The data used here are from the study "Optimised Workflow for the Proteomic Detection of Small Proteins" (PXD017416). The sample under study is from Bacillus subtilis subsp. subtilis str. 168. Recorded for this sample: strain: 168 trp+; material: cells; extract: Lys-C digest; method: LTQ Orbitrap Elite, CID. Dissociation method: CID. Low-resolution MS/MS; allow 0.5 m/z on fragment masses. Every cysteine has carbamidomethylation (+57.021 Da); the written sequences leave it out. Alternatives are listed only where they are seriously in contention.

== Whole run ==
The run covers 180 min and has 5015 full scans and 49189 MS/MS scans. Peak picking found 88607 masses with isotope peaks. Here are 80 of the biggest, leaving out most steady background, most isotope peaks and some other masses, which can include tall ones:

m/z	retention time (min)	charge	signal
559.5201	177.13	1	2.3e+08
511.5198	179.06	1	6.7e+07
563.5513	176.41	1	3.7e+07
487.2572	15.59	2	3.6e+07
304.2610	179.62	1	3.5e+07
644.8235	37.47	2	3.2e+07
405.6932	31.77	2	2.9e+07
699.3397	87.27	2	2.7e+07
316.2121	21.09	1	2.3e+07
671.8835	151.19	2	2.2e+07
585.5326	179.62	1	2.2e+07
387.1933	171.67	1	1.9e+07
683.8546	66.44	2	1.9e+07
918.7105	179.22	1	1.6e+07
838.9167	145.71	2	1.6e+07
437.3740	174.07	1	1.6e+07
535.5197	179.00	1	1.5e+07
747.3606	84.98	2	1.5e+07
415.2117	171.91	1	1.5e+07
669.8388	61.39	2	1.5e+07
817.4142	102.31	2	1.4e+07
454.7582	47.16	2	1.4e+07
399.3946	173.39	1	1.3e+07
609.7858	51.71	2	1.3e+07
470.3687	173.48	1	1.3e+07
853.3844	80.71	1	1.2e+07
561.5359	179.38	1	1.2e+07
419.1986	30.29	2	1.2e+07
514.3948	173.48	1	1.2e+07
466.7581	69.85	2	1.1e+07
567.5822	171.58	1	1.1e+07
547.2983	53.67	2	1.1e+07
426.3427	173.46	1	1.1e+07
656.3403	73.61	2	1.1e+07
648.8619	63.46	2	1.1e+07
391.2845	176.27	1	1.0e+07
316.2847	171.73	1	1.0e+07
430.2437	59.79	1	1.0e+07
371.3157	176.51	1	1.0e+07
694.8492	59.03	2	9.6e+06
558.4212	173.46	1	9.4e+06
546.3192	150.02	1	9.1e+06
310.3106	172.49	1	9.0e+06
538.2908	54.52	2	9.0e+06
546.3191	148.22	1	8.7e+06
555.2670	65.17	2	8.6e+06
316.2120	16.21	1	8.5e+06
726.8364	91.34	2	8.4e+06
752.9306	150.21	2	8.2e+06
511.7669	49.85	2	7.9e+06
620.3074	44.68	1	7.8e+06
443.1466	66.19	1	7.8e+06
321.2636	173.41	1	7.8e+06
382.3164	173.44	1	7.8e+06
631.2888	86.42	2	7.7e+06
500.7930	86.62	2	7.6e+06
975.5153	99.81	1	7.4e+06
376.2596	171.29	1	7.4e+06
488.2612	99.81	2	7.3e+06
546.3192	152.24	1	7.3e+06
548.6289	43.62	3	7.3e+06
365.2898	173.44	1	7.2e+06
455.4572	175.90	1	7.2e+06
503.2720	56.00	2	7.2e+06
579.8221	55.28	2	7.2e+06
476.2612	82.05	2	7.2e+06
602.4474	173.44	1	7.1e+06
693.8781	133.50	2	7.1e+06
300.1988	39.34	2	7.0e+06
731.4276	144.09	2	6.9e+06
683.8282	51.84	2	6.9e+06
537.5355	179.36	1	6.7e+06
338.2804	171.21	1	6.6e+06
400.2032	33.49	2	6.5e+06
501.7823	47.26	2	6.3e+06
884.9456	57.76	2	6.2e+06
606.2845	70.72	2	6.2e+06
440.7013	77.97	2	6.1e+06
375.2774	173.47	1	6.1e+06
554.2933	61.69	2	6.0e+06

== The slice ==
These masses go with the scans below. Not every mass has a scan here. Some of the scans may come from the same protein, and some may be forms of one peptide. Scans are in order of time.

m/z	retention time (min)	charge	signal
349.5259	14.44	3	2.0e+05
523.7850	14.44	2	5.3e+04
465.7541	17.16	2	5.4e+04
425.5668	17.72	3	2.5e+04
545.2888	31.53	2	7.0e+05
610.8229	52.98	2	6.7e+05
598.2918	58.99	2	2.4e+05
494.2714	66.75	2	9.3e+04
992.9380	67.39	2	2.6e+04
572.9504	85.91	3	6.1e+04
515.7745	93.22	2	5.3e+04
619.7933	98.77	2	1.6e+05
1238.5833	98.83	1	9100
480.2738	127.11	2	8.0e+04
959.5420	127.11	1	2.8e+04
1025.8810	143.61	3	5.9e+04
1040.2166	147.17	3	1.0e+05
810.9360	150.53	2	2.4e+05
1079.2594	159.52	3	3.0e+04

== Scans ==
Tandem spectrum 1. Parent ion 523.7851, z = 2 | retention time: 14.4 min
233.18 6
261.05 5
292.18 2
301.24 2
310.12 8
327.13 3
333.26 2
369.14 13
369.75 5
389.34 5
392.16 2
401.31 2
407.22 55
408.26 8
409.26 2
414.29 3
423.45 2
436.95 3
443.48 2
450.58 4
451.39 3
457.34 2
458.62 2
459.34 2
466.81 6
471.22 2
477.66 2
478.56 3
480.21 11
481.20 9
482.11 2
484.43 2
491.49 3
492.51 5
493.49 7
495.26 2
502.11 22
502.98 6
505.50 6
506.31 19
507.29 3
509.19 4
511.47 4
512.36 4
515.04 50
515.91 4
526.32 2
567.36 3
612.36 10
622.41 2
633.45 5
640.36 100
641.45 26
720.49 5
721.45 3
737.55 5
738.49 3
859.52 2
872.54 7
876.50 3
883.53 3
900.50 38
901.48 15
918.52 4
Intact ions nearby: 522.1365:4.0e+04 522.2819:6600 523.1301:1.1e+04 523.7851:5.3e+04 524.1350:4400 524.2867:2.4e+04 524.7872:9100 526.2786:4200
Best match: AVRSPEPYK (secure)
Ion assignments:
327.13,b3
369.14,b7(2+)
389.34,y3-H2O
407.22,y3
408.26,y3 iso1
414.29,b4
511.47,b5
515.04,precursor-H2O(2+)
612.36,a6
622.41,b6-H2O
633.45,y5
640.36,b6
641.45,b6 iso1
737.55,b7
859.52,y7-NH3
876.50,y7
883.53,b8-NH3
900.50,b8
901.48,b8 iso1

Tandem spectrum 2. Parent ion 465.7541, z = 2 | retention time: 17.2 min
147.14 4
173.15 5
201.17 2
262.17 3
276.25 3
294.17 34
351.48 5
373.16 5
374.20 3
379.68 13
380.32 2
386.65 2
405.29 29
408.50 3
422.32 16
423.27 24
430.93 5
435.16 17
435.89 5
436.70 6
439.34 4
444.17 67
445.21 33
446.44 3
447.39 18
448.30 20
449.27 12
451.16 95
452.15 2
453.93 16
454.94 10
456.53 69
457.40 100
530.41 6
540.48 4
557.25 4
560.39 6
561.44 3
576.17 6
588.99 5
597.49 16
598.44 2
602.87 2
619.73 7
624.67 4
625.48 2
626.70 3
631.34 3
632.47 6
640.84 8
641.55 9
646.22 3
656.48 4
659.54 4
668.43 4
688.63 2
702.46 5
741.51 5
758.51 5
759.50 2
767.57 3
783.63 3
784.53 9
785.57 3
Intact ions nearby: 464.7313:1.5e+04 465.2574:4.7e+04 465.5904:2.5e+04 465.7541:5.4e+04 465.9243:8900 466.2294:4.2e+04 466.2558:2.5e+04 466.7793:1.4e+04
Best match: (carb)-EVERVQK (favoured)
Ion assignments:
147.14,y1
173.15,b1
373.16,a3
379.68,y6(2+)
456.53,precursor-H2O(2+)
530.41,y4
557.25,b4
656.48,b5
741.51,y6-NH3
758.51,y6
759.50,y6 iso1
784.53,b6
785.57,b6 iso1

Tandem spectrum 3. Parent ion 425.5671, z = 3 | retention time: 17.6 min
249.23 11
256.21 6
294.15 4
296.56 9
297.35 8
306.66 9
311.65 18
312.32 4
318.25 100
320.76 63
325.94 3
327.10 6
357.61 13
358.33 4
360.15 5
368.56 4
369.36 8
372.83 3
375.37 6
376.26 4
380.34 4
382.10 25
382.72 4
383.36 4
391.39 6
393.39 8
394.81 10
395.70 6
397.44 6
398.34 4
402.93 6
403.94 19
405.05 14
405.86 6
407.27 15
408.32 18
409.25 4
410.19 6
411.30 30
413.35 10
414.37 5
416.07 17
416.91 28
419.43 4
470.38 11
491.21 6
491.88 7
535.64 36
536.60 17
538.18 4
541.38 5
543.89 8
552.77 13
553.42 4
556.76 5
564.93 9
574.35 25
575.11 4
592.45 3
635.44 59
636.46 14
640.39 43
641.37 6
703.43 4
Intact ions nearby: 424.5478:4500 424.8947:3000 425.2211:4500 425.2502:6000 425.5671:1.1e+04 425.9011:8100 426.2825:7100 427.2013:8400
Compared with scan 1, the neutral mass is about 228.12 Da heavier. Recurring here: that scan's b3, b6 and b7(2+). Shifted by that mass: that scan's y3 to 635.44 (y5 here).
Best match: AVRSPEPYK(carb)GK (probable)
Ion assignments:
318.25,y5(2+)
320.76,b6(2+)
327.10,b3
369.36,b7(2+)
375.37,y3
552.77,y9(2+)
564.93,b10(2+)
635.44,y5
636.46,y5 iso1
640.39,b6
641.37,b6 iso1

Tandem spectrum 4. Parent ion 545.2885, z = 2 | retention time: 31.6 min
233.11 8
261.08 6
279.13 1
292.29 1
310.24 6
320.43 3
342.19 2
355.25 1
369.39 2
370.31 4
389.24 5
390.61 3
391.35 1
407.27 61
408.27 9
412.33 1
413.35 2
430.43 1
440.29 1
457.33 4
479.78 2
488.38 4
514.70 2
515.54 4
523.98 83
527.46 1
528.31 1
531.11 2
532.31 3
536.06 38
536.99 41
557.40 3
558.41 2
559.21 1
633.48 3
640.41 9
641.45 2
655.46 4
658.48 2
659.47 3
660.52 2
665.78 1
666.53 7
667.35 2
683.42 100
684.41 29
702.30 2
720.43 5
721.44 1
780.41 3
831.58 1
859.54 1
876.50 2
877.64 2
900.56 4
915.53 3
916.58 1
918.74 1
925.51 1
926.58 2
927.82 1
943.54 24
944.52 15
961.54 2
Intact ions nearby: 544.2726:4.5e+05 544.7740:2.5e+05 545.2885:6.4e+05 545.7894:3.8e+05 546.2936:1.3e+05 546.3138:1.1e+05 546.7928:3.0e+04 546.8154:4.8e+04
Against scan 1, this peptide measures about 43.01 Da heavier. Recurring here: scan 1's y3 and y5. Moved by the same mass: that scan's b3 to 370.31, b4 to 457.33, b6 to 683.42, b7 to 780.41, b8 to 943.54.
Best match: (carb)-AVRSPEPYK (probable)
Ion assignments:
310.24,y2
370.31,b3
389.24,y3-H2O
407.27,y3
408.27,y3 iso1
457.33,b4
488.38,y8(2+)
536.06,precursor-H2O(2+)
633.48,y5
655.46,a6
666.53,b6-NH3
667.35,b6-NH3 iso1
683.42,b6
684.41,b6 iso1
720.43,y6
721.44,y6 iso1
780.41,b7
915.53,a8
943.54,b8
944.52,b8 iso1

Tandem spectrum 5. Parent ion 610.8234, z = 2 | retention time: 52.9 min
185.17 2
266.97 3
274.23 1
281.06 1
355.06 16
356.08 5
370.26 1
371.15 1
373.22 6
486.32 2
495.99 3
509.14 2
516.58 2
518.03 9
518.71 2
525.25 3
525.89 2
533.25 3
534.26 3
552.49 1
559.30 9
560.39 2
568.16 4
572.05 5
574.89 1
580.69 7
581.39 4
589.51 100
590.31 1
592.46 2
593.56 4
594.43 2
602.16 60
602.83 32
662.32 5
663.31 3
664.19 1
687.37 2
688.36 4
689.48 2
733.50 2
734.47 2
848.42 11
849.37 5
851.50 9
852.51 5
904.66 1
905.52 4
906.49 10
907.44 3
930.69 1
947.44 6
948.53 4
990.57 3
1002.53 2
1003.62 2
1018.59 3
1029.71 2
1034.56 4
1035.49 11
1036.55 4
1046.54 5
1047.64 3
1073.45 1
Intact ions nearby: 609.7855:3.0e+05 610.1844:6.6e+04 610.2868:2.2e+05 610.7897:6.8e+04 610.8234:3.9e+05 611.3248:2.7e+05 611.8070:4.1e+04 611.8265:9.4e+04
Best match: (carb)-GIRYEGEVVR (favoured)
Ion assignments:
274.23,y2
373.22,y3
533.25,b4
559.30,y5
560.39,y5 iso1
602.16,precursor-H2O(2+)
662.32,b5
688.36,y6
689.48,y6 iso1
848.42,b7
849.37,b7 iso1
851.50,y7
852.51,y7 iso1
947.44,b8
948.53,b8 iso1
990.57,y8-NH3
1018.59,a9
1046.54,b9
1047.64,b9 iso1

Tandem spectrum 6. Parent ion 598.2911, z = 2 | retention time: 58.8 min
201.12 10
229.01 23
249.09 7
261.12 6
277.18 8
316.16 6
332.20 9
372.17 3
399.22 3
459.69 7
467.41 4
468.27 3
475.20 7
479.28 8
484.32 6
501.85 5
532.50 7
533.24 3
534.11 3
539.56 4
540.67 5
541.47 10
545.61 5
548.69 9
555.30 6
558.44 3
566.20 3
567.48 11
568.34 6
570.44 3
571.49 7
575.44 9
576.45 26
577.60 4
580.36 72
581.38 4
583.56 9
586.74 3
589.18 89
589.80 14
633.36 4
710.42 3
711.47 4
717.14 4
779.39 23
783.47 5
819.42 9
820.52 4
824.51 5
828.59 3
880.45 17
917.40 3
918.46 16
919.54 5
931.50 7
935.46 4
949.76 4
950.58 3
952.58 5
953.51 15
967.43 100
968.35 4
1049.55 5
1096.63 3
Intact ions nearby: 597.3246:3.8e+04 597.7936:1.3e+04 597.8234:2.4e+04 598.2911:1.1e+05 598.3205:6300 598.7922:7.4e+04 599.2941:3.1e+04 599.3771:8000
Best match: VESTWNFANK (secure)
Ion assignments:
201.12,a2
229.01,b2
261.12,y2
316.16,b3
332.20,y3
399.22,b4-H2O
479.28,y4
484.32,y8(2+)
548.69,y9(2+)
589.18,precursor-H2O(2+)
779.39,y6
880.45,y7
917.40,b8-H2O
918.46,b8-NH3
919.54,b8-NH3 iso1
935.46,b8
967.43,y8
968.35,y8 iso1
1049.55,b9
1096.63,y9

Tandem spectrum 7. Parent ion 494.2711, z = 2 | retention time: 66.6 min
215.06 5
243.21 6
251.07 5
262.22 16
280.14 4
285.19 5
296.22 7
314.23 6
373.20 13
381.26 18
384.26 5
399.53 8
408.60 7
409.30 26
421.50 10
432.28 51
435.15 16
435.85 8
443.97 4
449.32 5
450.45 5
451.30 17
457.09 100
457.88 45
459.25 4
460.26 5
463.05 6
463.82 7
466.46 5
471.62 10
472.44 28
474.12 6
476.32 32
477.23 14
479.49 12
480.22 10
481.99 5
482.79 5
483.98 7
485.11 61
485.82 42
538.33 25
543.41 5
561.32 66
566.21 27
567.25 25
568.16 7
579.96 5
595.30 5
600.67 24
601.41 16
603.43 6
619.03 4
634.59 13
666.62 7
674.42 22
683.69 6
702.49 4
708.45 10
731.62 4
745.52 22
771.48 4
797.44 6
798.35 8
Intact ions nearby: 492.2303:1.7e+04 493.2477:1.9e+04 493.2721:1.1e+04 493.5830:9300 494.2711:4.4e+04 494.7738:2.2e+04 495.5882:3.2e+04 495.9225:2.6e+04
Best match: EIALEGIDK (secure)
Ion assignments:
243.21,b2
262.22,y2
296.22,b3-H2O
314.23,b3
373.20,y7(2+)
409.30,b4-H2O
432.28,y4
485.11,precursor-H2O(2+)
538.33,b5-H2O
543.41,y5-H2O
561.32,y5
595.30,b6-H2O
674.42,y6
708.45,b7-H2O
745.52,y7

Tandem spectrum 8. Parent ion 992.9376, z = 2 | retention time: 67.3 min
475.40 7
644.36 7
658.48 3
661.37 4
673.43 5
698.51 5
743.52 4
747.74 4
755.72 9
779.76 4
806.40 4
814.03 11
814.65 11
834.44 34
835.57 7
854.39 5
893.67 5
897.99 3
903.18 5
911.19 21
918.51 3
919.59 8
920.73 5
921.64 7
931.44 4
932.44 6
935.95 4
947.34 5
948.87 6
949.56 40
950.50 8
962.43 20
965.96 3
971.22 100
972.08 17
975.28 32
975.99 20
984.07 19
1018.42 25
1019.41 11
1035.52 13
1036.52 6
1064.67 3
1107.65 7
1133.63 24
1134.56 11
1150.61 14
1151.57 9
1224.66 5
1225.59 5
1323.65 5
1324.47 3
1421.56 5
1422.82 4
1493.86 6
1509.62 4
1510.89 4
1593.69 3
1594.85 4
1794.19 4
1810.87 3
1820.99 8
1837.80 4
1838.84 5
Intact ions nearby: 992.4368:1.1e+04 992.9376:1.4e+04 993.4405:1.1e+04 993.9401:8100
Best match: not identified

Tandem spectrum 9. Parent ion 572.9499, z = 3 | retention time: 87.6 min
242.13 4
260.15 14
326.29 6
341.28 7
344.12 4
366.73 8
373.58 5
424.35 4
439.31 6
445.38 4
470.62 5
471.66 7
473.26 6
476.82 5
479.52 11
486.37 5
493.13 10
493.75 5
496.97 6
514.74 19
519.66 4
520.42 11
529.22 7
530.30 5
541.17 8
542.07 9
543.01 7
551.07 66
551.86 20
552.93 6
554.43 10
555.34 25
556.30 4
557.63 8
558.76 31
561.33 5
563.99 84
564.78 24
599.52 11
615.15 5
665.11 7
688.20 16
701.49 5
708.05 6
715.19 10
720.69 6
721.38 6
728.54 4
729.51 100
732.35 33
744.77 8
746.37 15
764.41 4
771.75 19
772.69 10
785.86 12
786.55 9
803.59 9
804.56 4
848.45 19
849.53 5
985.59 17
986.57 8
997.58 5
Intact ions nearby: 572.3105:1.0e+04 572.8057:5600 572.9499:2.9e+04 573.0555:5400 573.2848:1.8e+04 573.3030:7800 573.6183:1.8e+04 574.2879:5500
Best match: (carb)-GELTRTFHPDMEIK (probable)
Ion assignments:
260.15,y2
493.13,b8(2+)
520.42,y4
542.07,b9(2+)
599.52,b10(2+)
688.20,y11(2+)
701.49,b6
729.51,b12(2+)
732.35,y6
744.77,y12(2+)
785.86,b13(2+)
848.45,b7
849.53,b7 iso1
985.59,b8
986.57,b8 iso1

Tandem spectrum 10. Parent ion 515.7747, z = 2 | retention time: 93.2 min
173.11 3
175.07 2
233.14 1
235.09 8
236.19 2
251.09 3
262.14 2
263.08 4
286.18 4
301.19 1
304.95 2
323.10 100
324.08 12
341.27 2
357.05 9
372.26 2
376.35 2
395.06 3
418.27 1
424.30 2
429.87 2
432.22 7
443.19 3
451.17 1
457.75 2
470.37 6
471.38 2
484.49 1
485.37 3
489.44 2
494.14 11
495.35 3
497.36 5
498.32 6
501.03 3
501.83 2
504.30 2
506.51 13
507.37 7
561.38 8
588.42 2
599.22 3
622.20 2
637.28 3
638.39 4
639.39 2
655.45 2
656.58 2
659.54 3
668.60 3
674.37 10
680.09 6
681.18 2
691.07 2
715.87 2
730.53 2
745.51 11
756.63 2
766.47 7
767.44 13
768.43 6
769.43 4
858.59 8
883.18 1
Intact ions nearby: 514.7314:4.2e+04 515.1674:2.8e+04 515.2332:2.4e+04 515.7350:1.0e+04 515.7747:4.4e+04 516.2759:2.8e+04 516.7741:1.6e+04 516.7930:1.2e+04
Relative to scan 7, the neutral mass is about 43.01 Da heavier. Recurring here: that scan's y4, y5, y6 and y7. Moved by the same mass: that scan's b2 to 286.18, b3 to 357.05.
Best match: (carb)-EIALEGIDK (probable)
Ion assignments:
173.11,b1
286.18,b2
357.05,b3
432.22,y4
470.37,b4
471.38,b4 iso1
506.51,precursor-H2O(2+)
561.38,y5
599.22,b5
638.39,b6-H2O
639.39,b6-H2O iso1
674.37,y6
745.51,y7
858.59,y8

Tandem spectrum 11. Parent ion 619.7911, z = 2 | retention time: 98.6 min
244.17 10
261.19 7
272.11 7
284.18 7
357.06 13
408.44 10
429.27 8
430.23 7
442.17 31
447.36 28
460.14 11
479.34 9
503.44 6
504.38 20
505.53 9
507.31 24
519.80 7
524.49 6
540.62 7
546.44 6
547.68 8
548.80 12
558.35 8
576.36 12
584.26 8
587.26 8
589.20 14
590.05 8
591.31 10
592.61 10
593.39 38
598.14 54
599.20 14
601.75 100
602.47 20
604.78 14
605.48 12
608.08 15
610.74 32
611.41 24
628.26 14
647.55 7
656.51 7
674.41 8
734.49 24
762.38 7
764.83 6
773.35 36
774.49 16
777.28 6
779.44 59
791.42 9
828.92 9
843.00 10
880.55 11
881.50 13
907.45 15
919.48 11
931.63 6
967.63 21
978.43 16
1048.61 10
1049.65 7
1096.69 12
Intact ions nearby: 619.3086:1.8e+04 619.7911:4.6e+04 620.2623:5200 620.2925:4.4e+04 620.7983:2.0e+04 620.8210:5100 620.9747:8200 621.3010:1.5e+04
Relative to scan 6, the neutral mass is about 43.00 Da heavier. Shared peaks include scan 6's y2, y4, y6, y7, y8, y9 and y9(2+). Shifted by that mass: that scan's b2 to 272.11, b8 to 978.43.
Best match: (carb)-VESTWNFANK (probable)
Ion assignments:
244.17,a2 or y2-NH3
261.19,y2
272.11,b2
442.17,b4-H2O
460.14,b4
479.34,y4
548.80,y9(2+)
576.36,y5-NH3
593.39,y5
610.74,precursor-H2O(2+)
628.26,b5-H2O
762.38,y6-NH3
779.44,y6
880.55,y7
907.45,b7
967.63,y8
978.43,b8
1096.69,y9

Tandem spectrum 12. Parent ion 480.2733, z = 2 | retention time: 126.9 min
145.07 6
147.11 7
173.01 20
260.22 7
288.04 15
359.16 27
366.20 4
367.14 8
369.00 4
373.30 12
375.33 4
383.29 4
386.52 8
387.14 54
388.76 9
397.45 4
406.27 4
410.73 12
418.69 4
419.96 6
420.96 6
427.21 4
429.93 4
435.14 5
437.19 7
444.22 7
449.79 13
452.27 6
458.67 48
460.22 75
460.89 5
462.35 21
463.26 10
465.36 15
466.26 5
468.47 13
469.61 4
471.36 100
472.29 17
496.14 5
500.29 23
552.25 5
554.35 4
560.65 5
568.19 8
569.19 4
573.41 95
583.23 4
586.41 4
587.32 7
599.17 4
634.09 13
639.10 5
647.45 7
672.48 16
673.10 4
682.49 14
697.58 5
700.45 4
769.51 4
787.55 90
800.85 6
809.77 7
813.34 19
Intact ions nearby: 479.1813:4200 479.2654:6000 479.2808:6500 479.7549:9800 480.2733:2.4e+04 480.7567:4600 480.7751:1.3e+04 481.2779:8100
Best match: (carb)-EDVLSILK (probable)
Ion assignments:
145.07,a1
147.11,y1
173.01,b1
260.22,y2
288.04,b2
359.16,a3
373.30,y3
387.14,b3
460.22,y4
471.36,precursor-H2O(2+)
500.29,b4
573.41,y5
587.32,b5
672.48,y6
700.45,b6
769.51,y7-H2O
787.55,y7
813.34,b7

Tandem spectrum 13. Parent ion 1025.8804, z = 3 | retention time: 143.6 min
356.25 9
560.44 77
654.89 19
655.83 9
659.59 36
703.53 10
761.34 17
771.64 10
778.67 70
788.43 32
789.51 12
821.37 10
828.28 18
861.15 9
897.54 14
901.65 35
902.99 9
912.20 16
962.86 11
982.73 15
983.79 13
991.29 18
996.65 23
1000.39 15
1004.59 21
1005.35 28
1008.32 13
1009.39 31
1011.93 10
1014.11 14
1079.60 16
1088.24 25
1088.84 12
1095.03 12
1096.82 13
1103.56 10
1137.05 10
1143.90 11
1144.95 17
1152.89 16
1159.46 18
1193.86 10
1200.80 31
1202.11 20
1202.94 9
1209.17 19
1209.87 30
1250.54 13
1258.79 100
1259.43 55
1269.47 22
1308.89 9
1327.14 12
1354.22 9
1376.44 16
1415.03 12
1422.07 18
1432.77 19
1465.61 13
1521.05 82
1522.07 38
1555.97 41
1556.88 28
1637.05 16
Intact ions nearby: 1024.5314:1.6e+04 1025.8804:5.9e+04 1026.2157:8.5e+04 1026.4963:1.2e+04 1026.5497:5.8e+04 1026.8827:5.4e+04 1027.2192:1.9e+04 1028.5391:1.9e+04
Best match: LVLNVGYSHPVEIVPEEGIEIEVPSQTK (secure)
Ion assignments:
560.44,y5
659.59,y6
761.34,b14(2+)
778.67,y14(2+)
788.43,y7
789.51,y7 iso1
828.28,y15(2+)
901.65,y8
1088.24,b20(2+)
1143.90,y10
1144.95,b21(2+)
1159.46,y21(2+)
1200.80,y11
1209.17,b22(2+)
1258.79,b23(2+)
1269.47,y23(2+)
1308.89,b12
1415.03,b26(2+)
1422.07,b13
1465.61,b27(2+)
1521.05,b14
1522.07,b14 iso1
1555.97,y14
1556.88,y14 iso1

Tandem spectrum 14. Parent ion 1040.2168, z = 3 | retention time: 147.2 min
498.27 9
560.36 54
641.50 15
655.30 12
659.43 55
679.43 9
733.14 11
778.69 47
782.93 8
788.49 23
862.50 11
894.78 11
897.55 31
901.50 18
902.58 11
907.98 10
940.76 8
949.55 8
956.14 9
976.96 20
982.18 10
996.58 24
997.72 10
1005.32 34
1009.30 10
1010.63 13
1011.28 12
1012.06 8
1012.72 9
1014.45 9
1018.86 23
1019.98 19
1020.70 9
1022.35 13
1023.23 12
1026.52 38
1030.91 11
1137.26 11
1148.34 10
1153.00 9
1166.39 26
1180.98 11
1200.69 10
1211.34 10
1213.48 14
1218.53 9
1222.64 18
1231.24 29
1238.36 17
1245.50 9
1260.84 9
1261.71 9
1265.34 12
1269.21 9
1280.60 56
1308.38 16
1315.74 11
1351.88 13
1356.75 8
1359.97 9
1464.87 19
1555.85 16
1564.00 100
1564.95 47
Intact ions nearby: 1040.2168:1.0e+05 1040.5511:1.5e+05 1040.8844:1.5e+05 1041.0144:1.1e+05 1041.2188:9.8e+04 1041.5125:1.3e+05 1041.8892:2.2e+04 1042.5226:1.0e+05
Best match: unknown

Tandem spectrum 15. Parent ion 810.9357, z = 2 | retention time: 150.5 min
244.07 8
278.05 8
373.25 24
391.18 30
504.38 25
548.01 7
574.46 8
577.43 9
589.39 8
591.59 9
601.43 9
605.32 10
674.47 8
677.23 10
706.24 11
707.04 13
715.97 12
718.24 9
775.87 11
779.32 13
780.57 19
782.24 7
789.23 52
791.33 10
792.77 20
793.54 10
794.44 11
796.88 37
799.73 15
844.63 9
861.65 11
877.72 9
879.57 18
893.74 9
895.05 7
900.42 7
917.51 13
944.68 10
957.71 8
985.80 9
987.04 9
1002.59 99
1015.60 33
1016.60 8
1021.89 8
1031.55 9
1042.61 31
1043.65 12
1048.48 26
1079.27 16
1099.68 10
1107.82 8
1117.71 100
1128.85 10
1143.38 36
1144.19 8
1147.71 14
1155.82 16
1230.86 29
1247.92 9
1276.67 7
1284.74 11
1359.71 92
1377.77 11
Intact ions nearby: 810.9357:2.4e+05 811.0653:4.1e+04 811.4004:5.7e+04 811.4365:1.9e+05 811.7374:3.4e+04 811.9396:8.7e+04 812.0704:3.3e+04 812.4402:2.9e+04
Best match: (carb)-FSILDPVNTFTVPK (favoured)
Ion assignments:
244.07,y2
278.05,b2
373.25,b3-H2O
391.18,b3
504.38,b4
574.46,y5-NH3
591.59,y5
601.43,b5-H2O
674.47,y6-H2O
715.97,y13(2+)
1002.59,y9
1099.68,y10-H2O
1117.71,y10
1230.86,y11
1359.71,b12-H2O
1377.77,b12

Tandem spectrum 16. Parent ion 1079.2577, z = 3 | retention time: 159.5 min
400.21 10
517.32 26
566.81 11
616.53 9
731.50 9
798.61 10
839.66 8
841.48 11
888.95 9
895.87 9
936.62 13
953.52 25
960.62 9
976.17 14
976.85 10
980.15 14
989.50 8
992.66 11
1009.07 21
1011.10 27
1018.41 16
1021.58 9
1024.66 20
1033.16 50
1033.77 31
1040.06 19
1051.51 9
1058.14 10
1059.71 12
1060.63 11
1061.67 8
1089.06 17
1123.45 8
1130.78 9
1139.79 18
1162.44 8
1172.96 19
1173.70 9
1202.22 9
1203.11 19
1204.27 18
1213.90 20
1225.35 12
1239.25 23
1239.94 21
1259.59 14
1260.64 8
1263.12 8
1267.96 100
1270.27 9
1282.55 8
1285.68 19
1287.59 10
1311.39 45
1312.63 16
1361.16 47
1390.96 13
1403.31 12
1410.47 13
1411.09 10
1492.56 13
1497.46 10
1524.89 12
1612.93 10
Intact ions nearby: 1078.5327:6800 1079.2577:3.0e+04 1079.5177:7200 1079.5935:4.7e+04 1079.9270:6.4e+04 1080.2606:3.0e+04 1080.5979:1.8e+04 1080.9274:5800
Best match: (carb)-AMTAVVSGAEVILPLEGLINIDEEIARLQK (outside chance)
Ion assignments:
400.21,b4-H2O
517.32,b5
616.53,b6
839.66,y7-H2O
841.48,b17(2+)
960.62,b10
976.17,y17(2+)
1059.71,b11
1089.06,y19(2+)
1203.11,y21(2+)
1285.68,b13

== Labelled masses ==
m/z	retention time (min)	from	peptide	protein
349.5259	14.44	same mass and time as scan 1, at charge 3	AVRSPEPYK	rplF
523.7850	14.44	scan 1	AVRSPEPYK	rplF
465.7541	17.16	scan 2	(carb)-EVERVQK (uncertain)	valS, if the peptide is right
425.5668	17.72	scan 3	AVRSPEPYK(carb)GK	rplF
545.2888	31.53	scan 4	(carb)-AVRSPEPYK	rplF
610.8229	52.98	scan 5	(carb)-GIRYEGEVVR (uncertain)	rplF, if the peptide is right
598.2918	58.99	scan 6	VESTWNFANK	valS
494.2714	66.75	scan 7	EIALEGIDK	yugJ (or a close relative)
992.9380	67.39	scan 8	unknown	-
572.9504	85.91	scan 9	(carb)-GELTRTFHPDMEIK	rplF
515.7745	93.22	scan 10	(carb)-EIALEGIDK	yugJ (or a close relative)
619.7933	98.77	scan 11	(carb)-VESTWNFANK	valS
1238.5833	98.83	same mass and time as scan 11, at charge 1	(carb)-VESTWNFANK	valS
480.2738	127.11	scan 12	(carb)-EDVLSILK	yugJ
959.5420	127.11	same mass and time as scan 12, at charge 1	(carb)-EDVLSILK	yugJ
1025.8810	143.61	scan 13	LVLNVGYSHPVEIVPEEGIEIEVPSQTK	rplF
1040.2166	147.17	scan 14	unknown	-
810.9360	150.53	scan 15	(carb)-FSILDPVNTFTVPK (uncertain)	yugJ, if the peptide is right
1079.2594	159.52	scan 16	(carb)-AMTAVVSGAEVILPLEGLINIDEEIARLQK (only a guess)	valS, if the peptide is right

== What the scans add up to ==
- Scans 1, 3, 4, 9 and 13: 4 peptides of Large ribosomal subunit protein uL6 (rplF, P46898). These scans cover residues 32-45, 104-131 and 151-161 of its 179 residues. Scan 5 may belong here too.
- Scans 7, 10 and 12: 2 peptides of Probable NADH-dependent butanol dehydrogenase 1 (yugJ, O05239). These scans cover residues 323-331 and 377-384 of its 387 residues. 1 of the peptides could also come from a close relative. Scan 15 may belong here too.